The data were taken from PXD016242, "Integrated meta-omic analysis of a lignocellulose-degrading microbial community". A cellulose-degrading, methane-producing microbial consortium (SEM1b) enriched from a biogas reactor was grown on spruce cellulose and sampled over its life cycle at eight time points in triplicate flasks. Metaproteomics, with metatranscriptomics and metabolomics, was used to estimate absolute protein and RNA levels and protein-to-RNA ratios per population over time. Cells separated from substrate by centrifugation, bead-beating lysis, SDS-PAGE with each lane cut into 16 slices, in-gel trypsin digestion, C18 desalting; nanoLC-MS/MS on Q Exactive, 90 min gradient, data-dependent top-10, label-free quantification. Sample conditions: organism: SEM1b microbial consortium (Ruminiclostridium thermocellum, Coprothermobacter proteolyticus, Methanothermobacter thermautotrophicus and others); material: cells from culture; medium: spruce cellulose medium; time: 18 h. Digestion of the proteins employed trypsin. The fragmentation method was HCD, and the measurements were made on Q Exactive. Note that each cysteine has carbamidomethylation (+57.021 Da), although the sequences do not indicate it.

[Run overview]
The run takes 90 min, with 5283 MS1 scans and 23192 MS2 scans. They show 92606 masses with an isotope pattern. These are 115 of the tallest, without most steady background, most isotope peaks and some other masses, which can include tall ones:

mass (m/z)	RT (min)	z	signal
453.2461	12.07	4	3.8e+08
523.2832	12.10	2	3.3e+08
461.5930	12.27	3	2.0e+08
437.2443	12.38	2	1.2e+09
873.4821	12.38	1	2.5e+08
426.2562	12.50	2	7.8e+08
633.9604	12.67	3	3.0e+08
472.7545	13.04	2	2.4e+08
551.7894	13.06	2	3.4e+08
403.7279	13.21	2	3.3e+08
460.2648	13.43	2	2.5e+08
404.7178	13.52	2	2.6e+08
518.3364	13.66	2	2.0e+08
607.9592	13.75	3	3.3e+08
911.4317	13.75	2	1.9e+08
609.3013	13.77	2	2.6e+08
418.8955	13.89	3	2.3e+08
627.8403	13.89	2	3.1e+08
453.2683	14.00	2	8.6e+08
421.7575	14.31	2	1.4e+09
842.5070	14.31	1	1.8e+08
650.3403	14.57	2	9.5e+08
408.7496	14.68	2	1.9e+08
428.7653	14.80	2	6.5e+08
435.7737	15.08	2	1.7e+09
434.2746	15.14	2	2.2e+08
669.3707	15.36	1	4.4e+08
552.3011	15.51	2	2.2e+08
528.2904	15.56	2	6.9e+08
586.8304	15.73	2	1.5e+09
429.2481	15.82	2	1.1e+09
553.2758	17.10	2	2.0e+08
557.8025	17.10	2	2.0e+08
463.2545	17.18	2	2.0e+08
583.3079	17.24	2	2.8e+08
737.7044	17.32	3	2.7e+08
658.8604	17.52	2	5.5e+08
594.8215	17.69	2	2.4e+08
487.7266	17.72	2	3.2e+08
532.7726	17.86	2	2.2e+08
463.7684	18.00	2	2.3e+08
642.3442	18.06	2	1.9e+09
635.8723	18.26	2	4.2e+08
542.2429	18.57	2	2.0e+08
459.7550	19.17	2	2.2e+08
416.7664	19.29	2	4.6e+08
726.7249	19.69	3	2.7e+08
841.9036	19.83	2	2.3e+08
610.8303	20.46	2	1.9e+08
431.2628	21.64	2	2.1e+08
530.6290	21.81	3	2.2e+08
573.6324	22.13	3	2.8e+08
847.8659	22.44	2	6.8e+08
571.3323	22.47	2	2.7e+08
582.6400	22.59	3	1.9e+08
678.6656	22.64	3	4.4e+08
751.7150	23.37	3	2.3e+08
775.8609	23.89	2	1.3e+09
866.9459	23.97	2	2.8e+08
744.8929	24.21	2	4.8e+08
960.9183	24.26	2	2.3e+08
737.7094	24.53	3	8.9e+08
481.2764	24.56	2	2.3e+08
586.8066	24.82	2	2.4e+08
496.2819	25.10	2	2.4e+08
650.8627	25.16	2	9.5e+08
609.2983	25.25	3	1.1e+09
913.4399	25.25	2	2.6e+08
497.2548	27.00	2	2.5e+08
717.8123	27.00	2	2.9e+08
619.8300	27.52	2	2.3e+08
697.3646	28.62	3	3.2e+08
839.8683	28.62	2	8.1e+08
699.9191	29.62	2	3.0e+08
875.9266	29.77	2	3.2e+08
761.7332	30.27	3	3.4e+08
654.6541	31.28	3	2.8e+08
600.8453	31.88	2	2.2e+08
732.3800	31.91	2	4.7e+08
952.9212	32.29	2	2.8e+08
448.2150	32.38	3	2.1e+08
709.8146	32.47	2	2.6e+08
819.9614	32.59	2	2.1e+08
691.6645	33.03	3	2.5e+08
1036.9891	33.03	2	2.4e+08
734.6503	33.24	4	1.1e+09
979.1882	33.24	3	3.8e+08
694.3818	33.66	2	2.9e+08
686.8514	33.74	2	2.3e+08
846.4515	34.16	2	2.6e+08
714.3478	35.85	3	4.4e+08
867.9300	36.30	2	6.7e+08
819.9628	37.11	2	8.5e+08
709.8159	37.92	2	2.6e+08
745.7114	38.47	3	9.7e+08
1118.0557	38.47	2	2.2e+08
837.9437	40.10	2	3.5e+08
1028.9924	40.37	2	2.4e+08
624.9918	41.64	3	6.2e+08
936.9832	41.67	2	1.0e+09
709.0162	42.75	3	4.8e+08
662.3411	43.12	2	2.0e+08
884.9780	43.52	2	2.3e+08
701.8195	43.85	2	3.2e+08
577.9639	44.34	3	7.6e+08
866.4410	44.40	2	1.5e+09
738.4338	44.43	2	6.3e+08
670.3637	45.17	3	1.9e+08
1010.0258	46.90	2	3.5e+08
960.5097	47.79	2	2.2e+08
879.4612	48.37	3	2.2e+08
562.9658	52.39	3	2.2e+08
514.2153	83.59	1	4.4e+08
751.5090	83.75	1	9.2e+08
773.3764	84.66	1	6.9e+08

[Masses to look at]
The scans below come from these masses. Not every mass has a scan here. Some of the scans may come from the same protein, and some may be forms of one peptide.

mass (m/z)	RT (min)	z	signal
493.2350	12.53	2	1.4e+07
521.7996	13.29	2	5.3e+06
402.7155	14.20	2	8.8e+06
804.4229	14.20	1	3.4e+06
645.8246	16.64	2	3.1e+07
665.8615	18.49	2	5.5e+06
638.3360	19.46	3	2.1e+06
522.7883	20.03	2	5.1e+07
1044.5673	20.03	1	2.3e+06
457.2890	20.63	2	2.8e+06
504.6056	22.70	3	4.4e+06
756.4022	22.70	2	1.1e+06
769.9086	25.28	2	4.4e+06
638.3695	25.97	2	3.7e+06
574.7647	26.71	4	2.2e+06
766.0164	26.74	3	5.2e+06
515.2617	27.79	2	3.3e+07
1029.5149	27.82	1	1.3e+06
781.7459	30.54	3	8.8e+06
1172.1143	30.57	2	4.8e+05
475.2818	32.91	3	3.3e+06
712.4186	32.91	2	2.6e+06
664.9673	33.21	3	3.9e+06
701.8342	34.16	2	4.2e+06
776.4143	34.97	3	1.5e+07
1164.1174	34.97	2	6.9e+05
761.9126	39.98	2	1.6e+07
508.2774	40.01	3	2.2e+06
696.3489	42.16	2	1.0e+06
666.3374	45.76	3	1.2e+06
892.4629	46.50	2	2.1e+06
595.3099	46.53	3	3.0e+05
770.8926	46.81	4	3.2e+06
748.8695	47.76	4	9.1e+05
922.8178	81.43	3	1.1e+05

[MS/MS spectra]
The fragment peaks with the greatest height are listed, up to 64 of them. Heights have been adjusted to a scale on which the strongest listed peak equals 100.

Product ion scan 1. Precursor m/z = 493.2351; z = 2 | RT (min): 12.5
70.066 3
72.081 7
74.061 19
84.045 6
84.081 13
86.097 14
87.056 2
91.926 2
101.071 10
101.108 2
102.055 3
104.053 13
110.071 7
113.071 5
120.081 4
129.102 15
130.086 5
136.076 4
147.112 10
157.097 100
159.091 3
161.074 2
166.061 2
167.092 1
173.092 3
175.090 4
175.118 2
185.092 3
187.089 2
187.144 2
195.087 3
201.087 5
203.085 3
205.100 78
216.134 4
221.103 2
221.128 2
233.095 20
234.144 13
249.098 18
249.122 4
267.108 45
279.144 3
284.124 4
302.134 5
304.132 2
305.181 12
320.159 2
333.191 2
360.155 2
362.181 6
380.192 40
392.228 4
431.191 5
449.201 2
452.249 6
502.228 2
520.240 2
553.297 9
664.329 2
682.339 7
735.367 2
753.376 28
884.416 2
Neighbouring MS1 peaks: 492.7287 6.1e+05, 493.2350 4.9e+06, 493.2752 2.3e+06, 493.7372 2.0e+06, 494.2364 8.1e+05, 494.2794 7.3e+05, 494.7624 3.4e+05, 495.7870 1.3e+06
What each peak is: a1 74.06 | immonium E-H2O 84.05 | immonium K-NH3 84.08 | immonium K 101.11 | immonium E 102.06 | immonium M 104.05 | immonium F 120.08 | y1-H2O 129.10 | y1-NH3 130.09 | y1 147.11 | a2 205.10 | y2-H2O 216.13 | b2 233.10 | y2 234.14 | AET-H2O internal 284.12 | AET internal 302.13 | b3 304.13 | y3 305.18 | TFA internal 320.16 | AETF internal 449.20 | y4 452.25 | y5 553.30 | y6-H2O 664.33 | y6 682.34 | y7-H2O 735.37 | y7 753.38 | y8 884.42
Candidate: TMAETFASK - very high
Source protein: Serine hydroxymethyltransferase (glyA, B5Y8G6, Coprothermobacter proteolyticus)

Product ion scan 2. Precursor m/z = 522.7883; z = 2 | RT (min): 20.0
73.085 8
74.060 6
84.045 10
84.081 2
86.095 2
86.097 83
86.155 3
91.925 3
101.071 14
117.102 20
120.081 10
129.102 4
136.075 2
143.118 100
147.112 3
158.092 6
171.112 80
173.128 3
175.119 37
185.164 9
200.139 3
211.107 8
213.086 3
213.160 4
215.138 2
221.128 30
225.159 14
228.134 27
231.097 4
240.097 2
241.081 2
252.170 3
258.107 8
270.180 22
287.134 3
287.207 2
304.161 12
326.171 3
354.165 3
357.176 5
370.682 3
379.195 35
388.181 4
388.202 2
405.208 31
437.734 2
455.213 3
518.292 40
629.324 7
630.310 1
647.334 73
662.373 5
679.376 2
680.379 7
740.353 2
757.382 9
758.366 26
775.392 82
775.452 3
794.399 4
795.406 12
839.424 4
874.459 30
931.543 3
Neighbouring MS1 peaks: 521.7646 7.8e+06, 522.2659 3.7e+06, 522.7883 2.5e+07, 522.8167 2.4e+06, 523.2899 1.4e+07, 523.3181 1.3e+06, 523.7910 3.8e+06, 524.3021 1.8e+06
What each peak is: immonium T 74.06 | immonium E-H2O 84.05 | immonium L/I 86.10 | immonium Q 101.07 | a2 143.12 | y1-NH3 158.09 | b2 171.11 | y1 175.12 | LV-CO internal 185.16 | VQ-CO internal 200.14 | TE-H2O internal 213.09 | LV internal 213.16 | LT internal 215.14 | VQ internal 228.13 | TE internal 231.10 | QE-H2O internal 240.10 | b3-H2O 252.17 | QE internal 258.11 | b3 270.18 | y2-NH3 287.13 | y2 304.16 | VQE internal 357.18 | y6-H2O(2+) 379.20 | y3-NH3 388.18 | y6(2+) 388.20 | y3 405.21 | y7(2+) 437.73 | y4 518.29 | y5-H2O 629.32 | y5-NH3 630.31 | y5 647.33 | y6-H2O 757.38 | y6-NH3 758.37 | y6 775.39 | y7 874.46
Candidate: GLVQELTER - very high
Source protein: Serine hydroxymethyltransferase (glyA, B5Y8G6, Coprothermobacter proteolyticus)

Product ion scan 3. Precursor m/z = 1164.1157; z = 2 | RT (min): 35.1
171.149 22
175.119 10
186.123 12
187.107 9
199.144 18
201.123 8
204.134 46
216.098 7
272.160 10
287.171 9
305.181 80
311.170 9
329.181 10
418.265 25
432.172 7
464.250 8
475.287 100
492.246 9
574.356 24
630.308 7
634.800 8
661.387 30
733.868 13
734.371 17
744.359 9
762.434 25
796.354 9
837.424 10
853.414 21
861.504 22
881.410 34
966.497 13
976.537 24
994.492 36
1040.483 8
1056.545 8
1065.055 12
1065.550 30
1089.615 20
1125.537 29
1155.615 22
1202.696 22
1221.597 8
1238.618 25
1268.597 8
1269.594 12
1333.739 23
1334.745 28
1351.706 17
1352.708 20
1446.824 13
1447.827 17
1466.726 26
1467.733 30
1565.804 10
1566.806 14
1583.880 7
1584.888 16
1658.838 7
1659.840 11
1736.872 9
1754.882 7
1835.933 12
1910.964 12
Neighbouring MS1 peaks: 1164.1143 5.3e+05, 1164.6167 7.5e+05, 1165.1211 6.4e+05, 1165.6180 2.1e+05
What each peak is: a2 171.15 | y2-H2O 186.12 | y2-NH3 187.11 | b2 199.14 | VT internal 201.12 | y2 204.13 | TGG internal 216.10 | GLT internal 272.16 | y3-H2O 287.17 | y3 305.18 | GLTG internal 329.18 | y4 418.27 | y5 475.29 | y6 574.36 | b7 630.31 | y7 661.39 | b14(2+) 733.87 | b14(2+) M+1 734.37 | b8 744.36 | y8 762.43 | a9 853.41 | y9 861.50 | b9 881.41 | a10 966.50 | y10 976.54 | b10 994.49 | y21-NH3(2+) 1056.55 | y21(2+) 1065.06 | y21(2+) M+1 1065.55 | y11 1089.62 | b11 1125.54 | y12 1202.70 | b12-NH3 1221.60 | b12 1238.62 | y13 1333.74 | y13 M+1 1334.75 | b13 1351.71 | b13 M+1 1352.71 | y14 1446.82 | y14 M+1 1447.83 | b14 1466.73 | b14 M+1 1467.73 | b15 1565.80 | b15 M+1 1566.81 | y15 1583.88 | b18-NH3 1835.93
Candidate: VVTGGTDNHLMLLDVTSVGLTGK - very high
Source protein: Serine hydroxymethyltransferase (glyA, B5Y8G6, Coprothermobacter proteolyticus)

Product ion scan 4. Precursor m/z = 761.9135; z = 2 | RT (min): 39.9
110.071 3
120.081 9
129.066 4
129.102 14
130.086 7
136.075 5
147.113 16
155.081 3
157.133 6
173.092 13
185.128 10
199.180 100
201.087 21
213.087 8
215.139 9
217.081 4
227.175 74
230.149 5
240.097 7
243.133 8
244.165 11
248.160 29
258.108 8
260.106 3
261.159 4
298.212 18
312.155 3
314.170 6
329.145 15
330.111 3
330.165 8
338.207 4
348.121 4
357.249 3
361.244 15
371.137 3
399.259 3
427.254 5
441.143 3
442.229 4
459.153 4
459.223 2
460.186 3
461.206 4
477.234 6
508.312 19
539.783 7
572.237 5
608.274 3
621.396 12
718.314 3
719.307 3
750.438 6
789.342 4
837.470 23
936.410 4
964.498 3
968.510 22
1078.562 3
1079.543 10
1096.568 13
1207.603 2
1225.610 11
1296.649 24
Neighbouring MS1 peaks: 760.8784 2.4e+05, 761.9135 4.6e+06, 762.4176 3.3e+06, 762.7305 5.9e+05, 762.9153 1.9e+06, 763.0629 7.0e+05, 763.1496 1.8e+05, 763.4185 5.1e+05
What each peak is: immonium F 120.08 | y1-H2O 129.10 | y1-NH3 130.09 | y1 147.11 | LA-CO internal 157.13 | AE-CO internal 173.09 | LA internal 185.13 | a2 199.18 | AE internal 201.09 | IT internal 215.14 | SE internal 217.08 | b2 227.18 | y2-H2O 230.15 | EQ-H2O internal 240.10 | EL internal 243.13 | y2 248.16 | EQ internal 258.11 | QM internal 260.11 | LF internal 261.16 | b3 298.21 | SEL-H2O internal 312.16 | LAE internal 314.17 | AEQ internal 329.15 | MSE-H2O internal 330.11 | SEL internal 330.17 | MSE internal 348.12 | y3 361.24 | a4 399.26 | b4 427.25 | LAEQ internal 442.23 | AEQM internal 460.19 | MSEL internal 461.21 | SELF internal 477.23 | y4 508.31 | y9-H2O(2+) 539.78 | y5 621.40 | y6 750.44 | y7 837.47 | y8 968.51 | y9-H2O 1078.56 | y9-NH3 1079.54 | y9 1096.57 | y10-H2O 1207.60 | y10 1225.61 | y11 1296.65
Candidate: LLAEQMSELFITK - very high
Source protein: Serine hydroxymethyltransferase (glyA, B5Y8G6, Coprothermobacter proteolyticus)

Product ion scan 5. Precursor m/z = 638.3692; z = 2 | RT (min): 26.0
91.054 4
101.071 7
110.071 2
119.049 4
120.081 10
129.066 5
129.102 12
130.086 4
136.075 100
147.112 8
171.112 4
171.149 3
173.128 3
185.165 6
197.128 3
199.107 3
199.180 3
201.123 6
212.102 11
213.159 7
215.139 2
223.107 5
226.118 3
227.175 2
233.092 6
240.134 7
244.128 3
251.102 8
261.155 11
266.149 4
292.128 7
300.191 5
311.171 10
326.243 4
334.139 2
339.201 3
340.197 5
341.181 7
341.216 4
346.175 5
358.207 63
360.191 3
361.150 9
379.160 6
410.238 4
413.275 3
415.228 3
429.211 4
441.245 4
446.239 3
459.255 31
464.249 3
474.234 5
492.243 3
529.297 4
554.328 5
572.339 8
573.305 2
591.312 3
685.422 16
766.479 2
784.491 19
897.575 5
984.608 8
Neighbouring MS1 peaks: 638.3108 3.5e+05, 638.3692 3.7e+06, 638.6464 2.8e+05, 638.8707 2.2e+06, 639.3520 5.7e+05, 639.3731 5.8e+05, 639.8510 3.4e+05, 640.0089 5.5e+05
What each peak is: a2 101.07 | b2 129.07 | y1-H2O 129.10 | y1-NH3 130.09 | immonium Y 136.08 | y1 147.11 | TP-CO internal 171.11 | SL-CO internal 173.13 | LV-CO internal 185.17 | LT-H2O internal 197.13 | TP internal 199.11 | IL-CO internal 199.18 | SL internal 201.12 | PN internal 212.10 | LV internal 213.16 | LT internal 215.14 | YS-CO internal 223.11 | IL internal 227.18 | YS-H2O internal 233.09 | y2-NH3 244.13 | YS internal 251.10 | y2 261.16 | b3 292.13 | SLV internal 300.19 | LVI internal 326.24 | y3-H2O 340.20 | y3-NH3 341.18 | y3 358.21 | b4-H2O 361.15 | b4 379.16 | SLVI internal 413.28 | y4-H2O 441.25 | y4 459.26 | a5 464.25 | b5-H2O 474.23 | b5 492.24 | y5-H2O 554.33 | y5 572.34 | b6-H2O 573.31 | b6 591.31 | y6 685.42 | y7-H2O 766.48 | y7 784.49 | y8 897.58 | y9 984.61
Candidate: GAYSLVILTPNK - very high
Source protein: Amidophosphoribosyltransferase (purF, A3DEV2, Acetivibrio thermocellus)

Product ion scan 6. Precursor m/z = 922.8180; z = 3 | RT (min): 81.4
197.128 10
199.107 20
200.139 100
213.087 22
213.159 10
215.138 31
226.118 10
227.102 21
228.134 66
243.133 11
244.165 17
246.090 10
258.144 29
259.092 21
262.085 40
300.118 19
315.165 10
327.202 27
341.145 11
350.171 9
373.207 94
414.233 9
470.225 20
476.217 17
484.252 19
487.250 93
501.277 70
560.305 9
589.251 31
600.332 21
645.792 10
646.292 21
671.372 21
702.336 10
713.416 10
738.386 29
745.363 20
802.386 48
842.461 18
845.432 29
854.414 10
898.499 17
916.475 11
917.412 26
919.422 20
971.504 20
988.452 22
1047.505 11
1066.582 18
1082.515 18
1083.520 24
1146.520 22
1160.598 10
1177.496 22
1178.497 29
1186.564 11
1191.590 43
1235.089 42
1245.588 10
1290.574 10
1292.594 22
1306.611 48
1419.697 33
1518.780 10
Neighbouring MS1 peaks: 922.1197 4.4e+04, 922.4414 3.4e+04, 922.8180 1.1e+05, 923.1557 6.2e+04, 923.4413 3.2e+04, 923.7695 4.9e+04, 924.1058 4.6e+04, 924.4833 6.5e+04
What each peak is: PE-CO internal 199.11 | a2 200.14 | IV internal 213.16 | EI-CO internal 215.14 | PE internal 227.10 | b2 228.13 | EI internal 243.13 | y2-H2O 258.14 | EE internal 259.09 | SNL internal 315.17 | b3 327.20 | NPE internal 341.15 | VSY internal 350.17 | y3 373.21 | b4 414.23 | y4-NH3 470.23 | y4 487.25 | y5 600.33 | y6 713.42 | y7 842.46 | b9 898.50 | parent-H2O(3+) 916.48 | y8 971.50 | b11-H2O 1066.58 | y10 1191.59 | y11 1306.61 | y12 1419.70
Candidate: NIVSNLSGIVSYVIDGYEEILNPEK via the M+1 peak - very high
Source protein: Uncharacterized protein (Cthe_0793, A3DDJ9, Acetivibrio thermocellus)

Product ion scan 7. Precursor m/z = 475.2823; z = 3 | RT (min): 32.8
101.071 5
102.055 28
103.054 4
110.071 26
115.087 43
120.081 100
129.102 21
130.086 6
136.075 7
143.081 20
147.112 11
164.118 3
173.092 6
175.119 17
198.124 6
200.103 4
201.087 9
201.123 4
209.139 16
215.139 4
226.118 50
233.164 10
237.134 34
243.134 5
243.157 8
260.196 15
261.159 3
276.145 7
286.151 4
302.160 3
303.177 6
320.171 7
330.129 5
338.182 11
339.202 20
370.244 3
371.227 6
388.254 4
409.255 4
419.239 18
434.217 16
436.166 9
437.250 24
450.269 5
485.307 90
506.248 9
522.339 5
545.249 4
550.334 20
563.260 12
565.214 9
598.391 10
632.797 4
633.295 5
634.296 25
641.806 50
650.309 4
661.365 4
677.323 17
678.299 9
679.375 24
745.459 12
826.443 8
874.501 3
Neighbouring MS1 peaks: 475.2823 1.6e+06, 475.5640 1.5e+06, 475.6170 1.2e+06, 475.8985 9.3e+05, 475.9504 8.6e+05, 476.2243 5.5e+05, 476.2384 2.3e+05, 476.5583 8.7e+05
What each peak is: immonium Q 101.07 | immonium E 102.06 | immonium H 110.07 | immonium F 120.08 | y1-H2O 129.10 | y1-NH3 130.09 | y1 147.11 | PQ-CO internal 198.12 | VT internal 201.12 | a2 209.14 | LE-CO internal 215.14 | PQ internal 226.12 | FL-CO internal 233.16 | b2 237.13 | LE internal 243.13 | y4(2+) 243.16 | y2 260.20 | FL internal 261.16 | b3-H2O 320.17 | b3 338.18 | LPQ internal 339.20 | y3-H2O 370.24 | y3-NH3 371.23 | y3 388.25 | a4 409.26 | b4-H2O 419.24 | b4 437.25 | y4 485.31 | a5 522.34 | b5 550.33 | y5 598.39 | b6-H2O 661.37 | b6 679.38 | y6 745.46 | b7 826.44 | y7 874.50
Candidate: HVTVLEFLPQLK - very high
Source protein: Alkyl hydroperoxide reductase, F subunit (Cthe_1964, A3DGV3, Acetivibrio thermocellus)

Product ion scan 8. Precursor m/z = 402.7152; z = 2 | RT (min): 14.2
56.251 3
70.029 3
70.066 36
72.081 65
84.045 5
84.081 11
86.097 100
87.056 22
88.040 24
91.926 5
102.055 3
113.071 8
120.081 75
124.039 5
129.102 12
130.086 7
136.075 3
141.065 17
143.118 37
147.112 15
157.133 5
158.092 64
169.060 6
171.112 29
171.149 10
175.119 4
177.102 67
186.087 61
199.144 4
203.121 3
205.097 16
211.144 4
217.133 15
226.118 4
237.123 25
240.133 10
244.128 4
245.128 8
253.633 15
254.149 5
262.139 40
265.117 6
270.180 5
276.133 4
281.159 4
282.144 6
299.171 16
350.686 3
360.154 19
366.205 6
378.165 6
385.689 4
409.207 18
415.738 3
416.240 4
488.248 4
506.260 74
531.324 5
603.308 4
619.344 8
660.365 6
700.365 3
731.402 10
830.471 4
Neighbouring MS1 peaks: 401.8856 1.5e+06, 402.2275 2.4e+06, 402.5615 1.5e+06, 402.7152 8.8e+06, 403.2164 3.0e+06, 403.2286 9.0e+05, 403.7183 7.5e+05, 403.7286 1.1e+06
What each peak is: immonium P 70.07 | immonium K-NH3 84.08 | immonium L/I 86.10 | a1 87.06 | immonium D 88.04 | immonium F 120.08 | y1-H2O 129.10 | y1-NH3 130.09 | y1 147.11 | a2 158.09 | b2-NH3 169.06 | b2 186.09 | IP internal 211.14 | PF-CO internal 217.13 | y2-H2O 244.13 | PF internal 245.13 | y4(2+) 253.63 | y2 262.14 | b3-H2O 281.16 | b3-NH3 282.14 | b3 299.17 | PFD internal 360.15 | y3 409.21 | y4-H2O 488.25 | y4 506.26 | y5 619.34
Candidate: NAIPFDK - very high
Source protein: Serine hydroxymethyltransferase (glyA, B5Y8G6, Coprothermobacter proteolyticus)

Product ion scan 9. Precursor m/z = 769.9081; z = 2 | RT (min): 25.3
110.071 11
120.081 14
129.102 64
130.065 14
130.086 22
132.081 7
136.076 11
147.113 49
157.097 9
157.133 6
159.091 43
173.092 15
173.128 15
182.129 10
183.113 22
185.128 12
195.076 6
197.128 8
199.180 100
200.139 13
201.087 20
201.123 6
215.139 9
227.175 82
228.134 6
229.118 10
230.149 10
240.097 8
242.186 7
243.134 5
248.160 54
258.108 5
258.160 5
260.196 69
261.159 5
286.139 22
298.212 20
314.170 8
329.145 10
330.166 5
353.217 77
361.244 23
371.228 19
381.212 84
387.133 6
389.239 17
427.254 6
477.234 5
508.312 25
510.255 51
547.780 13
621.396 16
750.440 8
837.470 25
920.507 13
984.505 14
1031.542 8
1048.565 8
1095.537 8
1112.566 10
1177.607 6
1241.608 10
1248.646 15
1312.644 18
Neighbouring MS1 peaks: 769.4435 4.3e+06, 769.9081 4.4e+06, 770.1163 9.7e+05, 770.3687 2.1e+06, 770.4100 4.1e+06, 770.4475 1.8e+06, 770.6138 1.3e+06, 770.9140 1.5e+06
Compared with scan 4, this peptide measures about 15.99 Da heavier. The peaks in common include that scan's b4, y1, y2, y3, y4, y5, y6 and y7. Shifted by that mass: that scan's y8 to 984.51, y9 to 1112.57, y10 to 1241.61, y11 to 1312.64.
What each peak is: immonium F 120.08 | y1-H2O 129.10 | y1-NH3 130.09 | y1 147.11 | LA-CO internal 157.13 | AE-CO internal 173.09 | LA internal 185.13 | IT-H2O internal 197.13 | a2 199.18 | AE internal 201.09 | IT internal 215.14 | b2 227.18 | y2-H2O 230.15 | EQ-H2O internal 240.10 | EL internal 243.13 | y2 248.16 | EQ internal 258.11 | LF internal 261.16 | b3 298.21 | LAE internal 314.17 | AEQ internal 329.15 | SEL internal 330.17 | y3 361.24 | b4 427.25 | SELF internal 477.23 | y4 508.31 | y9-H2O(2+) 547.78 | y5 621.40 | y6 750.44 | y7 837.47 | y8-CH4SO 920.51 | y8 984.51 | y9-CH4SO 1048.57 | y9-NH3 1095.54 | y9 1112.57 | y10-CH4SO 1177.61 | y10 1241.61 | y11-CH4SO 1248.65 | y11 1312.64
Candidate: LLAEQM[Oxidation]SELFITK - very high
Source protein: Serine hydroxymethyltransferase (glyA, B5Y8G6, Coprothermobacter proteolyticus)

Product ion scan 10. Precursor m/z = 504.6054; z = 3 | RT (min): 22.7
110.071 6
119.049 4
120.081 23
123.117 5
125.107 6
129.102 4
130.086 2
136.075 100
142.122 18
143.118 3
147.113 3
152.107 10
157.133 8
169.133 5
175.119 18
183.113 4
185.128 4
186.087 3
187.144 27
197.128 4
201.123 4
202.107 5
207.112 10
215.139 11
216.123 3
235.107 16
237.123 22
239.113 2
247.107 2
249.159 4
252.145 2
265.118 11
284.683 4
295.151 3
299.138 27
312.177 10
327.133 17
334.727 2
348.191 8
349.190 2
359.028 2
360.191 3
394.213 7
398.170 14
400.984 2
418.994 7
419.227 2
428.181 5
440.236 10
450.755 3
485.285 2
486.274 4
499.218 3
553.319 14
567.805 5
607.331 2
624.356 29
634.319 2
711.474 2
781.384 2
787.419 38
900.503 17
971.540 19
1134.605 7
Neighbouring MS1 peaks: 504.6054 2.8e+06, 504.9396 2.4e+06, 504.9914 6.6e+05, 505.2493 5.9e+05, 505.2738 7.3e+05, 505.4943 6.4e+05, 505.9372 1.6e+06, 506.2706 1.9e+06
What each peak is: immonium H 110.07 | immonium Y 136.08 | AL-CO internal 157.13 | y1 175.12 | AL internal 185.13 | a2 187.14 | b2-H2O 197.13 | YA-CO internal 207.11 | b2 215.14 | YA internal 235.11 | TY-CO internal 237.12 | TY-H2O internal 247.11 | TY internal 265.12 | y2-NH3 295.15 | YY-CO internal 299.14 | y2 312.18 | YY internal 327.13 | YAL internal 348.19 | b3-H2O 360.19 | y6(2+) 394.21 | YYA internal 398.17 | ALYA internal 419.23 | TYY internal 428.18 | y3 440.24 | y7(2+) 450.76 | y8(2+) 486.27 | TYYA internal 499.22 | y4 553.32 | y9(2+) 567.81 | y5-NH3 607.33 | y5 624.36 | y6 787.42 | y7 900.50 | y8 971.54 | y9 1134.61
Candidate: LTYYALYALQHR - very high
Source protein: Amidophosphoribosyltransferase (purF, A3DEV2, Acetivibrio thermocellus)

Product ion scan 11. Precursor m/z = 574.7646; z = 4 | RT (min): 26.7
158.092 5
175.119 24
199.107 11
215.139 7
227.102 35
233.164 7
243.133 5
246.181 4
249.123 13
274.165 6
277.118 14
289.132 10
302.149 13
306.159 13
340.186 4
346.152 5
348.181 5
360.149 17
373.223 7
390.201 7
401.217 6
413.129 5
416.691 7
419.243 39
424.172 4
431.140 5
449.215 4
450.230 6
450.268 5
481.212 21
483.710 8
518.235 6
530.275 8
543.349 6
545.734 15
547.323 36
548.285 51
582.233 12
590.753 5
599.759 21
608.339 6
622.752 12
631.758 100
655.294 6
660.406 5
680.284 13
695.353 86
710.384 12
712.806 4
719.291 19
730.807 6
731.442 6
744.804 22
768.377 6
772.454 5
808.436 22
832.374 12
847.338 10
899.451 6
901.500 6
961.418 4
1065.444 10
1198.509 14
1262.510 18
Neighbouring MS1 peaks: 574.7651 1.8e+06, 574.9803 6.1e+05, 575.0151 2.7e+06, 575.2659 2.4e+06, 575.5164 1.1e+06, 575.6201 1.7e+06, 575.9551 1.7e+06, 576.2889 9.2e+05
What each peak is: y1-NH3 158.09 | y1 175.12 | PE-CO internal 199.11 | IE-CO internal 215.14 | PE internal 227.10 | IE internal 243.13 | FE-CO internal 249.12 | FE internal 277.12 | y2-NH3 289.13 | y2 306.16 | PEI internal 340.19 | y5(2+) 348.18 | b5(2+) 360.15 | EIF internal 390.20 | b6(2+) 416.69 | y3 419.24 | EEGD internal 431.14 | b7(2+) 481.21 | b4-CH4SO 518.24 | y4-H2O 530.28 | b8(2+) 545.73 | y4 548.29 | b4 582.23 | b10-H2O(2+) 622.75 | b10(2+) 631.76 | b5-CH4SO 655.29 | b11(2+) 680.28 | y5 695.35 | b5 719.29 | b12(2+) 744.80 | b6-CH4SO 768.38 | y6 808.44 | b6 832.37 | b7 961.42 | b10-CH4SO 1198.51 | b10 1262.51
Candidate: M[Oxidation]RYDHIEEGDPEIFELMR - very high
Source protein: Serine hydroxymethyltransferase (glyA, B5Y8G6, Coprothermobacter proteolyticus)
Probable second peptide in the scan: TGQHFM[Oxidation]EFAIPGFVK, 3+, precursor 575.62. Ions: y2 246.18 | y4 450.27 | y5 547.32 | y6 660.41 | y7 731.44 | b7 847.34 | b9 1065.44

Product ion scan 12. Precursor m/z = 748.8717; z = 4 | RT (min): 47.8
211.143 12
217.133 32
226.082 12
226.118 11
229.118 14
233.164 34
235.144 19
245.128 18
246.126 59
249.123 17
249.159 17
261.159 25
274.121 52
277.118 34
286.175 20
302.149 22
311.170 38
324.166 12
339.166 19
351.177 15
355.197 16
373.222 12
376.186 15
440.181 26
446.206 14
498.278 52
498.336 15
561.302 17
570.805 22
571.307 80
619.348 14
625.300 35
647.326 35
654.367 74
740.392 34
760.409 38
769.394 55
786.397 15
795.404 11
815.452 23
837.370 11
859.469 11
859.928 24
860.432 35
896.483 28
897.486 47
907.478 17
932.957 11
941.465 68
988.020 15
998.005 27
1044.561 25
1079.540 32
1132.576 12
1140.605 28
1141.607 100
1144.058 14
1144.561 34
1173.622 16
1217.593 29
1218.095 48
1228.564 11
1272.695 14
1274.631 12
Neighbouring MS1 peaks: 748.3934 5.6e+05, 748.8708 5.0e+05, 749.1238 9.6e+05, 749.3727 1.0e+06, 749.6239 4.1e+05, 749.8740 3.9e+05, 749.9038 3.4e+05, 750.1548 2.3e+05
What each peak is: b3 286.18 | SVH internal 324.17 | FEY internal 440.18 | b4 446.21 | y4 498.28 | y6 654.37 | y7 769.39 | y14(2+) 786.40 | y15(2+) 859.93 | y15(2+) M+1 860.43 | y16-NH3(2+) 932.96 | y16(2+) 941.47 | y17(2+) 998.01 | y18(2+) 1079.54 | y10 1132.58 | y19(2+) 1144.06 | y19(2+) M+1 1144.56 | y20(2+) 1217.59 | y20(2+) M+1 1218.10
Candidate: TALCIFEYIYFARPDSYIDGVSVHR - very high
Source protein: Amidophosphoribosyltransferase (purF, A3DEV2, Acetivibrio thermocellus)

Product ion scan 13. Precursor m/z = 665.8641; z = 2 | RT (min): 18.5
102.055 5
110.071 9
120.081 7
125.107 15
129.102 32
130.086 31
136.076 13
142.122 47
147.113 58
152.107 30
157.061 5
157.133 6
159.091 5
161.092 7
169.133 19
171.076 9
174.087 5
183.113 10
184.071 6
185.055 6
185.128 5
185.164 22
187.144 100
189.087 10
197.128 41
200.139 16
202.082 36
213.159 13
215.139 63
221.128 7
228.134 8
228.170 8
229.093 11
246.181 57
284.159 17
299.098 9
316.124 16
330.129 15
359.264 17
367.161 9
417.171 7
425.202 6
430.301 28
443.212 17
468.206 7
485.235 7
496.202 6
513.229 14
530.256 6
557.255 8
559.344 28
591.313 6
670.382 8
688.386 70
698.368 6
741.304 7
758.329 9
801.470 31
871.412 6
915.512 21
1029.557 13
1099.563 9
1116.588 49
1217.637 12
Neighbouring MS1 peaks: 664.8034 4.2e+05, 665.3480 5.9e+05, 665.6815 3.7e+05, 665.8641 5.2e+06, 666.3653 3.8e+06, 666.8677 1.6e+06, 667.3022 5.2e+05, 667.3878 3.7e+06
What each peak is: immonium E 102.06 | y1-H2O 129.10 | y1-NH3 130.09 | y1 147.11 | AI-CO internal 157.13 | TS-CO internal 161.09 | TS-H2O internal 171.08 | SN-CO internal 174.09 | SN-H2O internal 184.07 | AI internal 185.13 | IV-CO internal 185.16 | a2 187.14 | TS internal 189.09 | b2-H2O 197.13 | NI-CO internal 200.14 | SN internal 202.08 | IV internal 213.16 | b2 215.14 | NI internal 228.13 | y2-H2O 228.17 | NN internal 229.09 | y2 246.18 | b3-H2O 284.16 | SNN internal 316.12 | EEA internal 330.13 | y3 359.26 | TSNN internal 417.17 | y4 430.30 | IEEA internal 443.21 | b5-NH3 513.23 | b5 530.26 | y5 559.34 | y6-H2O 670.38 | y6 688.39 | y7 801.47 | y8 915.51 | y9 1029.56 | y10-NH3 1099.56 | y10 1116.59 | y11 1217.64
Candidate: LTSNNIEEAIVK - very high
Source protein: Amidophosphoribosyltransferase (purF, A3DEV2, Acetivibrio thermocellus)

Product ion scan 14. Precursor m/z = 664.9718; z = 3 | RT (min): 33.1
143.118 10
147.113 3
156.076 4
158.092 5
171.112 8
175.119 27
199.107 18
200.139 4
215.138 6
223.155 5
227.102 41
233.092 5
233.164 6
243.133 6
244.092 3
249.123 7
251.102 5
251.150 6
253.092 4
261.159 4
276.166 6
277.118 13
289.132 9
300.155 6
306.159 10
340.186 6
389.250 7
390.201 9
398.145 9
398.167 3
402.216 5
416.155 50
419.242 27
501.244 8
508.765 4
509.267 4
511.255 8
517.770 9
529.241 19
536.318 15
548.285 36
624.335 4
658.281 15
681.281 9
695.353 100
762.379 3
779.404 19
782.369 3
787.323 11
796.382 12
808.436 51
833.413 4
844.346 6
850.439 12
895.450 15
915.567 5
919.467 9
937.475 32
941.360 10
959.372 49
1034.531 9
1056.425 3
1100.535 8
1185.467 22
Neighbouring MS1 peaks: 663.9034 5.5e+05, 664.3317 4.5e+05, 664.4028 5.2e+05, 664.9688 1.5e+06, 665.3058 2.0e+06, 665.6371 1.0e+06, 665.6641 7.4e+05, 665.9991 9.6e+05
Against scan 11, the neutral mass is about 303.14 Da lighter. Recurring here: that scan's y1, y2, y3, y4, y5 and y6. Moved by the same mass: scan 11's b5 to 416.16 (b3 here), b6 to 529.24 (b4 here), b7 to 658.28 (b5 here), b10 to 959.37 (b8 here).
What each peak is: y1-NH3 158.09 | y1 175.12 | PE-CO internal 199.11 | IE-CO internal 215.14 | HI-CO internal 223.16 | PE internal 227.10 | IF-CO internal 233.16 | IE internal 243.13 | FE-CO internal 249.12 | a2 251.10 | HI internal 251.15 | DH internal 253.09 | IF internal 261.16 | FE internal 277.12 | y2-NH3 289.13 | y2 306.16 | PEI internal 340.19 | EIF internal 390.20 | b3-H2O 398.15 | y3-NH3 402.22 | b3 416.16 | y3 419.24 | a4 501.24 | y8-H2O(2+) 508.77 | y8-H2O(2+) M+1 509.27 | y8(2+) 517.77 | b4 529.24 | y4 548.29 | b5 658.28 | y5 695.35 | b6 787.32 | y6 808.44 | b7 844.35 | y7-H2O 919.47 | y7 937.48 | b8-H2O 941.36 | b8 959.37 | y8 1034.53 | b9 1056.43 | b10 1185.47
Candidate: YDHIEEGDPEIFELMR - very high
Source protein: Serine hydroxymethyltransferase (glyA, B5Y8G6, Coprothermobacter proteolyticus)

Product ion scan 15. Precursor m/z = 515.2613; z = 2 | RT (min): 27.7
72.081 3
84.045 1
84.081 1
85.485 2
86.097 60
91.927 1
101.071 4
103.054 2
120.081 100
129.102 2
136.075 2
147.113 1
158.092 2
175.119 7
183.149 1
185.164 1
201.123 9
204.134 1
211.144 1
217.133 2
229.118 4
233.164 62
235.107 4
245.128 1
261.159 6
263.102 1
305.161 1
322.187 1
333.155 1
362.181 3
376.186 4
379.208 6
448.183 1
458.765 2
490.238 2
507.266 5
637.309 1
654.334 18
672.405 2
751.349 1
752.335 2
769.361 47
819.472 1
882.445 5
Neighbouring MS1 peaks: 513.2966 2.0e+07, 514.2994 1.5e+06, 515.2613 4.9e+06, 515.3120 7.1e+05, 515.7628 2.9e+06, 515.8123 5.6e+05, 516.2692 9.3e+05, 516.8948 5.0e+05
What each peak is: immonium Q-NH3 84.05 | immonium L/I 86.10 | immonium Q 101.07 | immonium F 120.08 | y1-NH3 158.09 | y1 175.12 | ID-CO internal 201.12 | ID internal 229.12 | a2 233.16 | DF-CO internal 235.11 | b2 261.16 | DF internal 263.10 | y2-NH3 305.16 | y2 322.19 | FQG internal 333.16 | y3-NH3 362.18 | b3 376.19 | y3 379.21 | DFQG internal 448.18 | y4-NH3 490.24 | y4 507.27 | y5-NH3 637.31 | y5 654.33 | y6-H2O 751.35 | y6-NH3 752.34 | y6 769.36 | y7 882.45
Candidate: FIDFQGFR - very high
Source protein: Serine hydroxymethyltransferase (glyA, B5Y8G6, Coprothermobacter proteolyticus)

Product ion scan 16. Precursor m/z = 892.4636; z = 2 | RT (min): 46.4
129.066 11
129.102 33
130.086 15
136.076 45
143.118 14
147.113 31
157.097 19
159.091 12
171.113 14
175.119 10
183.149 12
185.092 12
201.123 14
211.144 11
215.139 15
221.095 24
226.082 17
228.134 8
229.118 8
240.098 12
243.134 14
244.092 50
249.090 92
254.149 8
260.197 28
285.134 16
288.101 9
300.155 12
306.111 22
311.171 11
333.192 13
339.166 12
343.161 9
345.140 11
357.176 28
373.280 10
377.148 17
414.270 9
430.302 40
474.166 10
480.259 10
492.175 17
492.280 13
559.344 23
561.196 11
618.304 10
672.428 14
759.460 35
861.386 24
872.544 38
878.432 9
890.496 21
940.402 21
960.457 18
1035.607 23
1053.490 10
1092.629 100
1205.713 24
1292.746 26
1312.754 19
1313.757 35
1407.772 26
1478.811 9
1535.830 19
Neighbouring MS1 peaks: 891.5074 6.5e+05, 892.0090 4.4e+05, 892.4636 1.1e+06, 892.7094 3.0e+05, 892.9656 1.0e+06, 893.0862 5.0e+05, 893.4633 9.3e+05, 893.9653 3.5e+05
What each peak is: GA internal 129.07 | y1-H2O 129.10 | y1-NH3 130.09 | immonium Y 136.08 | LG-CO internal 143.12 | y1 147.11 | LG internal 171.11 | b2-CH4SO 185.09 | SL internal 201.12 | LE-CO internal 215.14 | a2 221.10 | LE internal 243.13 | GAD internal 244.09 | b2 249.09 | y2 260.20 | b3-H2O 288.10 | LEG internal 300.16 | b3 306.11 | TGAD internal 345.14 | y3 373.28 | b4 377.15 | y4 430.30 | b5-H2O 474.17 | b5 492.18 | y5 559.34 | b6-H2O 561.20 | y6 672.43 | y7 759.46 | y8 872.54 | y9 1035.61 | y10 1092.63 | y11 1205.71 | y12 1292.75 | y13 1407.77 | y14 1478.81 | y15 1535.83
Candidate: M[Oxidation]TGADSLGYLSLEGLLK - very high
Source protein: Amidophosphoribosyltransferase (purF, A3DEV2, Acetivibrio thermocellus)
Probable second peptide in the scan: FHSFVNEVIGDYNTLSDEEFWK, 3+, precursor 892.75. Ions: b2 285.13 | y2 333.19 | y3 480.26 | b5 618.30 | b7 861.39 | y7 940.40 | b8 960.46 | y8 1053.49

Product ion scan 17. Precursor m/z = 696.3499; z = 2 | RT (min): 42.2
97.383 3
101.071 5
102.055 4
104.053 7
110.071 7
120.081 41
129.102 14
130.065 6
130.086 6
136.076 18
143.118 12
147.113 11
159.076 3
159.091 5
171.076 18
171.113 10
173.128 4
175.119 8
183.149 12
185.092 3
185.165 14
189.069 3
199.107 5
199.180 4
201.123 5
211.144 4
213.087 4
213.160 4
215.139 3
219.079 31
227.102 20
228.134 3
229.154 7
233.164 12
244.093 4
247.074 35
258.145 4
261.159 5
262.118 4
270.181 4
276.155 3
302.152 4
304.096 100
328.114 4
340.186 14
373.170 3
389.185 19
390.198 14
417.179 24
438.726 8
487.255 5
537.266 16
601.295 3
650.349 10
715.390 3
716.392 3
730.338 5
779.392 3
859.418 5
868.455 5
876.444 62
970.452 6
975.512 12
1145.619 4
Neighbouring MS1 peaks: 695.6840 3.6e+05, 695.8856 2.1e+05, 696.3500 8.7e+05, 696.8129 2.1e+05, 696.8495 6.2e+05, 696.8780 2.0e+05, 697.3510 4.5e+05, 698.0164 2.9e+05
What each peak is: immonium E 102.06 | immonium M 104.05 | immonium F 120.08 | y1-H2O 129.10 | y1-NH3 130.09 | GL-CO internal 143.12 | y1 147.11 | GL internal 171.11 | LV-CO internal 185.17 | MG internal 189.07 | PE-CO internal 199.11 | LV internal 213.16 | a2 219.08 | PE internal 227.10 | IF-CO internal 233.16 | NE internal 244.09 | b2 247.07 | y2-H2O 258.15 | IF internal 261.16 | FN internal 262.12 | GLV internal 270.18 | y2 276.16 | MGL internal 302.15 | b3 304.10 | PEI internal 340.19 | y3-NH3 373.17 | a4 389.19 | y3 390.20 | b4 417.18 | y7(2+) 438.73 | PEIF internal 487.26 | y4 537.27 | PEIFN internal 601.30 | y5 650.35 | PEIFNE internal 730.34 | y6 779.39 | y7-NH3 859.42 | y7 876.44 | y8 975.51 | y10 1145.62
Candidate: DMGLVPEIFNEK - very high
Source protein: Amidophosphoribosyltransferase (purF, A3DEV2, Acetivibrio thermocellus)

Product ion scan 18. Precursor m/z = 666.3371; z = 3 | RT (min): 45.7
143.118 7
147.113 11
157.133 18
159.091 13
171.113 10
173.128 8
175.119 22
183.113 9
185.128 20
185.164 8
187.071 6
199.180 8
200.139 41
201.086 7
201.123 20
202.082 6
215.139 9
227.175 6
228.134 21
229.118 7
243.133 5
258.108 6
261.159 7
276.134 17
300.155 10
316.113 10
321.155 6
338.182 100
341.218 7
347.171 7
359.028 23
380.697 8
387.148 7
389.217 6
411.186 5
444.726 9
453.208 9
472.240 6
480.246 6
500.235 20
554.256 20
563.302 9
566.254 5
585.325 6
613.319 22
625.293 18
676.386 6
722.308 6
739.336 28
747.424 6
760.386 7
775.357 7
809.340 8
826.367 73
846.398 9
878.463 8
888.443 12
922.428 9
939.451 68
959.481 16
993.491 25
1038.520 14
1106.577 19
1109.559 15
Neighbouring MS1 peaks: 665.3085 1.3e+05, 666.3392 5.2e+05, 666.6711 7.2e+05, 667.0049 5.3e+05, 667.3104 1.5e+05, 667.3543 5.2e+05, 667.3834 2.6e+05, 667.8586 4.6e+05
What each peak is: AV-CO internal 143.12 | a2 157.13 | AV internal 171.11 | LS-CO internal 173.13 | y1 175.12 | LS-H2O internal 183.11 | b2 185.13 | EG internal 187.07 | AE internal 201.09 | LS internal 201.12 | SN internal 202.08 | EI-CO internal 215.14 | EI internal 243.13 | AEG internal 258.11 | IF internal 261.16 | FQ internal 276.13 | GEI internal 300.16 | EGE internal 316.11 | y2-NH3 321.16 | y2 338.18 | FQA internal 347.17 | AEGE internal 387.15 | IFQ internal 389.22 | y3 453.21 | a5 472.24 | b5 500.24 | y4 554.26 | a6 585.33 | b6 613.32 | y5 625.29 | y6-NH3 722.31 | y6 739.34 | b7 760.39 | y7-NH3 809.34 | y7 826.37 | b8 888.44 | y8-NH3 922.43 | y8 939.45 | b9 959.48 | y9 1038.52 | y10 1109.56
Candidate: IAEGEIFQAVLSNATDYR - very high
Source protein: Anthranilate synthase component 1 (trpE, O27692, Methanothermobacter thermautotrophicus)

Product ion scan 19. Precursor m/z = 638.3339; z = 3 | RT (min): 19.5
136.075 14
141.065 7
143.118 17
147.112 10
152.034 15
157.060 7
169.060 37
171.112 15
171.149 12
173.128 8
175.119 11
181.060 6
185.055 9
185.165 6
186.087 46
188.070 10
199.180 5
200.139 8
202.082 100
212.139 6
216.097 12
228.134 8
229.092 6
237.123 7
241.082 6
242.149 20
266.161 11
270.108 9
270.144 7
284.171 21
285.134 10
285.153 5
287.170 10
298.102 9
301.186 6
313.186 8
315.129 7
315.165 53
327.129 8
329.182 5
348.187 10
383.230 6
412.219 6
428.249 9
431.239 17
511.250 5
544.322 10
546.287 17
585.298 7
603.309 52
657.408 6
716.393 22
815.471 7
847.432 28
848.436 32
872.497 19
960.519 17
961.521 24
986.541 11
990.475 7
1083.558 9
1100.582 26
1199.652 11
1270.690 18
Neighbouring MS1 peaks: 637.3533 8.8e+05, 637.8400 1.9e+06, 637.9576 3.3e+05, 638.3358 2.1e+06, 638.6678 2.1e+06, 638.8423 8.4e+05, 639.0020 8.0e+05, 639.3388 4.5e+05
What each peak is: y1 147.11 | b2-NH3 169.06 | b2 186.09 | SAG internal 216.10 | NGG internal 229.09 | AGI internal 242.15 | y2-H2O 266.16 | y2 284.17 | AVN internal 285.15 | b3-NH3 298.10 | AGIA internal 313.19 | b3 315.13 | SAGI internal 329.18 | y3 431.24 | y4 544.32 | y5 657.41 | y7 815.47 | y8 872.50 | y9 986.54 | y10-NH3 1083.56 | y10 1100.58 | y11 1199.65 | y12 1270.69
Candidate: GQESAGIAVNNGGTLLFHK - very high
Source protein: Amidophosphoribosyltransferase (purF, A3DEV2, Acetivibrio thermocellus)

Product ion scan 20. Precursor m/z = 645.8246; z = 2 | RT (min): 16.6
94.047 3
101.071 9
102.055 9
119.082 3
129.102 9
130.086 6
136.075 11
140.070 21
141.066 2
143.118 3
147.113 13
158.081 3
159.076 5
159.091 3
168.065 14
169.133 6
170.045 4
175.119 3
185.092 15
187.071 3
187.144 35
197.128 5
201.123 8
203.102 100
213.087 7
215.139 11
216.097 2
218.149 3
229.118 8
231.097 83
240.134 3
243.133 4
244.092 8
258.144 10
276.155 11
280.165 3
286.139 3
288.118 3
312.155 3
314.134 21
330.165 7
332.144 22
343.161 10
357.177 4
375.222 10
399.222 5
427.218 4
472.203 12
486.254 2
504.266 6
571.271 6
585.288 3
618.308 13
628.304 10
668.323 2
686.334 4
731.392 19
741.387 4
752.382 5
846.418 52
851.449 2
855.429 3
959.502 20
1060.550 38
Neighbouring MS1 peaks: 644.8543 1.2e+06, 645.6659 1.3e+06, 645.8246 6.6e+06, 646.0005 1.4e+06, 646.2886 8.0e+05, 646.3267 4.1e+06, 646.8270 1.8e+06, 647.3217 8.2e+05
What each peak is: immonium E 102.06 | y1-H2O 129.10 | y1-NH3 130.09 | y1 147.11 | TI-CO internal 187.14 | TI-H2O internal 197.13 | ID-CO internal 201.12 | a2 203.10 | b2-H2O 213.09 | TI internal 215.14 | NE-CO internal 216.10 | ID internal 229.12 | b2 231.10 | NE internal 244.09 | y2-H2O 258.14 | y2 276.16 | TID-H2O internal 312.16 | b3-H2O 314.13 | TID internal 330.17 | b3 332.14 | DLN internal 343.16 | LNE internal 357.18 | y3 375.22 | b4-H2O 427.22 | DLNE internal 472.20 | y4-H2O 486.25 | y4 504.27 | y5 618.31 | y6 731.39 | y7 846.42 | y8 959.50 | y9 1060.55
Candidate: TETIDLNEVEK - very high
Source protein: Serine hydroxymethyltransferase (glyA, B5Y8G6, Coprothermobacter proteolyticus)

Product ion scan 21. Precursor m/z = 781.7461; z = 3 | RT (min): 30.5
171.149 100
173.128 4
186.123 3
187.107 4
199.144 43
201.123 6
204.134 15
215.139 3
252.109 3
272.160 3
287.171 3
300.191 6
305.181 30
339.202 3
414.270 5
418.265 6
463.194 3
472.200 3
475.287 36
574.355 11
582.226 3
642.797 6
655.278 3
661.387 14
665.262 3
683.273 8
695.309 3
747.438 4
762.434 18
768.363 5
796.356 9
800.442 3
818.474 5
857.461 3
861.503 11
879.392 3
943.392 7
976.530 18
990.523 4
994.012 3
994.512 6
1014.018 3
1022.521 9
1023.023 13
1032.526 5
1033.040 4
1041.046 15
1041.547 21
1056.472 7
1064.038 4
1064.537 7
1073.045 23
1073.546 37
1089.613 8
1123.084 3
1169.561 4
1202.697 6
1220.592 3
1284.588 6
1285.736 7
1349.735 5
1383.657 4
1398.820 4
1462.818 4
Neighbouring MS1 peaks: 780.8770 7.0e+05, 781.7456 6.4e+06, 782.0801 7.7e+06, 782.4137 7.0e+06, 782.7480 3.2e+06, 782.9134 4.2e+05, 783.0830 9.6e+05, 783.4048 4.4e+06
Compared with scan 3, this peptide measures about 16.00 Da heavier. The peaks in common include that scan's y5, y6, y7, y8, y9, y10, y11 and y12. Shifted by that mass, divided by the ion's charge: that scan's y13 to 1349.74, y14 to 1462.82, y21(2+) to 1073.05.
What each peak is: a2 171.15 | y2-H2O 186.12 | y2-NH3 187.11 | b2 199.14 | y4-NH3(2+) 201.12 | y2 204.13 | LT internal 215.14 | NH internal 252.11 | GLT internal 272.16 | y3-H2O 287.17 | b3 300.19 | y3 305.18 | b4-H2O 339.20 | y4 418.27 | y5 475.29 | y6 574.36 | y7 661.39 | y8 762.43 | y15(2+) 800.44 | y16(2+) 857.46 | y9 861.50 | y10 976.53 | y20-CH4SO(2+) 990.52 | y19(2+) 994.01 | y19(2+) M+1 994.51 | y20(2+) 1022.52 | y20(2+) M+1 1023.02 | y21-CH4SO(2+) 1041.05 | y21-CH4SO(2+) M+1 1041.55 | y21-H2O(2+) 1064.04 | y21-NH3(2+) 1064.54 | y21(2+) 1073.05 | y21(2+) M+1 1073.55 | y11 1089.61 | y12 1202.70 | y13-CH4SO 1285.74 | y13 1349.74 | y14-CH4SO 1398.82 | y14 1462.82
Candidate: VVTGGTDNHLM[Oxidation]LLDVTSVGLTGK - very high
Source protein: Serine hydroxymethyltransferase (glyA, B5Y8G6, Coprothermobacter proteolyticus)

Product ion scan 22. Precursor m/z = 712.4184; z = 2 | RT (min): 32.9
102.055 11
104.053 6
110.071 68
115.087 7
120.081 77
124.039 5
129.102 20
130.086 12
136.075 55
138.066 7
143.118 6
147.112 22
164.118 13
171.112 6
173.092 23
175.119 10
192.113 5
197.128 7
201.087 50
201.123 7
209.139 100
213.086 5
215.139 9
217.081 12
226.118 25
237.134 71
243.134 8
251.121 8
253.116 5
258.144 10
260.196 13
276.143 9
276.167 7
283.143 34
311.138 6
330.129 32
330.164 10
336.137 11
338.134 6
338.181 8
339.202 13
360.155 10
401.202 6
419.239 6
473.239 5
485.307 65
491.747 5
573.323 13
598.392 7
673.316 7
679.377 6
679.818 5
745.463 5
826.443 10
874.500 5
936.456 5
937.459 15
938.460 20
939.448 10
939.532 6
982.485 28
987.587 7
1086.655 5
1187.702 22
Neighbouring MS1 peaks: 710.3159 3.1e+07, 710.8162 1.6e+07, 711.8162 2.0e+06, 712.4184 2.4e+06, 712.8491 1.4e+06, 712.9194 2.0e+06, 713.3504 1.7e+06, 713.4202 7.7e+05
The same neutral mass as scan 7, in a different charge state and at about the same time. Shared peaks include scan 7's b6, b7, y1, y2, y4, y5, y6 and y7.
What each peak is: immonium E 102.06 | immonium H 110.07 | immonium F 120.08 | y1-H2O 129.10 | y1-NH3 130.09 | y1 147.11 | VT internal 201.12 | a2 209.14 | LE-CO internal 215.14 | PQ internal 226.12 | b2 237.13 | LE internal 243.13 | y2 260.20 | b3 338.18 | LPQ internal 339.20 | b4-H2O 419.24 | y4 485.31 | y5 598.39 | b6 679.38 | y6 745.46 | b7 826.44 | y7 874.50 | b8 939.53 | y8 987.59 | y9 1086.66 | y10 1187.70
Candidate: HVTVLEFLPQLK - very high
Source protein: Alkyl hydroperoxide reductase, F subunit (Cthe_1964, A3DGV3, Acetivibrio thermocellus)

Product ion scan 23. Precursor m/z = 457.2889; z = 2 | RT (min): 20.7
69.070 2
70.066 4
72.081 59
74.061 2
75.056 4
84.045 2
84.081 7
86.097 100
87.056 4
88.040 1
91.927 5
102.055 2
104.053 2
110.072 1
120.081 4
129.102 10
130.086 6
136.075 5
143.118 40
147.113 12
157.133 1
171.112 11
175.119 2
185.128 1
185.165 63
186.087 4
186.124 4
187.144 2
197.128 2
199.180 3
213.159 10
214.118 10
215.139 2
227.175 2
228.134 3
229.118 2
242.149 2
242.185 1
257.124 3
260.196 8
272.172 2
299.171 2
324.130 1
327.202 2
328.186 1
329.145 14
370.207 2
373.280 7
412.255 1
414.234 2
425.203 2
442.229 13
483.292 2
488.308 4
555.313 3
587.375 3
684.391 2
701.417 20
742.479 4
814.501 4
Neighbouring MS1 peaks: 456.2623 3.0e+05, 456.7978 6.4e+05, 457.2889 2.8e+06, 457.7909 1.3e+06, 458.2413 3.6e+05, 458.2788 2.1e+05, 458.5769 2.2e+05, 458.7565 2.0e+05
What each peak is: immonium V 72.08 | immonium K-NH3 84.08 | immonium L/I 86.10 | immonium N 87.06 | immonium D 88.04 | y1-H2O 129.10 | y1-NH3 130.09 | y1 147.11 | a2 185.17 | NV-CO internal 186.12 | LI-CO internal 199.18 | b2 213.16 | NV internal 214.12 | LI internal 227.18 | IN internal 228.13 | DL internal 229.12 | y2-H2O 242.19 | y2 260.20 | b3 327.20 | VDL internal 328.19 | NVD internal 329.15 | y3 373.28 | INVD internal 442.23 | y4 488.31 | y5 587.38 | y6-NH3 684.39 | y6 701.42 | y7 814.50
Candidate: VINVDLIK - very high
Source protein: Uncharacterized protein (Cthe_0793, A3DDJ9, Acetivibrio thermocellus)

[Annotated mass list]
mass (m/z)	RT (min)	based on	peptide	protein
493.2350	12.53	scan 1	TMAETFASK	glyA
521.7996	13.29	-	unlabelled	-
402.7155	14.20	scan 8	NAIPFDK	glyA
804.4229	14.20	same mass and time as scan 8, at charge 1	NAIPFDK	glyA
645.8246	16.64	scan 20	TETIDLNEVEK	glyA
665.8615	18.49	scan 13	LTSNNIEEAIVK	purF
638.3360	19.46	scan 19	GQESAGIAVNNGGTLLFHK	purF
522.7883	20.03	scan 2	GLVQELTER	glyA
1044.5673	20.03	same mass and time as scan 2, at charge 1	GLVQELTER	glyA
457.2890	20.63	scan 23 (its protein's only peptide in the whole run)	VINVDLIK	Uncharacterized protein (A3DDJ9) (rests on one peptide)
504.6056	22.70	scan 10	LTYYALYALQHR	purF
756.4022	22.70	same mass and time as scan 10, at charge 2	LTYYALYALQHR	purF
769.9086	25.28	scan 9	LLAEQM[Oxidation]SELFITK	glyA
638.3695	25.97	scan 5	GAYSLVILTPNK	purF
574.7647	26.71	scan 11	M[Oxidation]RYDHIEEGDPEIFELMR	glyA
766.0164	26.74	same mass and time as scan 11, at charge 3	M[Oxidation]RYDHIEEGDPEIFELMR	glyA
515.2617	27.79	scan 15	FIDFQGFR	glyA
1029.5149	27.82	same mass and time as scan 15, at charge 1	FIDFQGFR	glyA
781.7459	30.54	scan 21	VVTGGTDNHLM[Oxidation]LLDVTSVGLTGK	glyA
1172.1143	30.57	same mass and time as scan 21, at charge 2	VVTGGTDNHLM[Oxidation]LLDVTSVGLTGK	glyA
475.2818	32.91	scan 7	HVTVLEFLPQLK	Alkyl hydroperoxide reductase, F subunit (A3DGV3)
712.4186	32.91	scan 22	HVTVLEFLPQLK	Alkyl hydroperoxide reductase, F subunit (A3DGV3)
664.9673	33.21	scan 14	YDHIEEGDPEIFELMR	glyA
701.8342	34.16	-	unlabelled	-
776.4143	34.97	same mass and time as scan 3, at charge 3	VVTGGTDNHLMLLDVTSVGLTGK	glyA
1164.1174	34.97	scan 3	VVTGGTDNHLMLLDVTSVGLTGK	glyA
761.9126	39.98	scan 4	LLAEQMSELFITK	glyA
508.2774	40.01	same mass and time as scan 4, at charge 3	LLAEQMSELFITK	glyA
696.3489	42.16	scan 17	DMGLVPEIFNEK	purF
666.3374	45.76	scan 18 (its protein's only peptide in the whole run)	IAEGEIFQAVLSNATDYR	trpE (rests on one peptide)
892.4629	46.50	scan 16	M[Oxidation]TGADSLGYLSLEGLLK	purF
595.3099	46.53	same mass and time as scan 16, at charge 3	M[Oxidation]TGADSLGYLSLEGLLK	purF
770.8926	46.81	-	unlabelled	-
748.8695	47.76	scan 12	TALCIFEYIYFARPDSYIDGVSVHR	purF
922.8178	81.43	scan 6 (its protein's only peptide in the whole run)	NIVSNLSGIVSYVIDGYEEILNPEK via the M+1 peak	Uncharacterized protein (A3DDJ9) (rests on one peptide)

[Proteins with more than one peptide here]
- Scans 1, 2, 3, 4, 8, 9, 11, 14, 15, 20 and 21: 9 peptides of Serine hydroxymethyltransferase (glyA, B5Y8G6, Coprothermobacter proteolyticus). These scans cover residues 1-18, 149-159, 179-186, 293-301, 305-327, 343-349, 377-389 and 399-407 of its 415 residues.
- Scans 5, 10, 12, 13, 16, 17 and 19: 7 peptides of Amidophosphoribosyltransferase (purF, A3DEV2, Acetivibrio thermocellus). These scans cover residues 47-89, 171-182, 189-200, 266-290 and 440-456 of its 488 residues.
- Scans 6 and 23: 2 peptides of Uncharacterized protein (Cthe_0793, A3DDJ9, Acetivibrio thermocellus). These scans cover residues 205-229 and 334-341 of its 422 residues.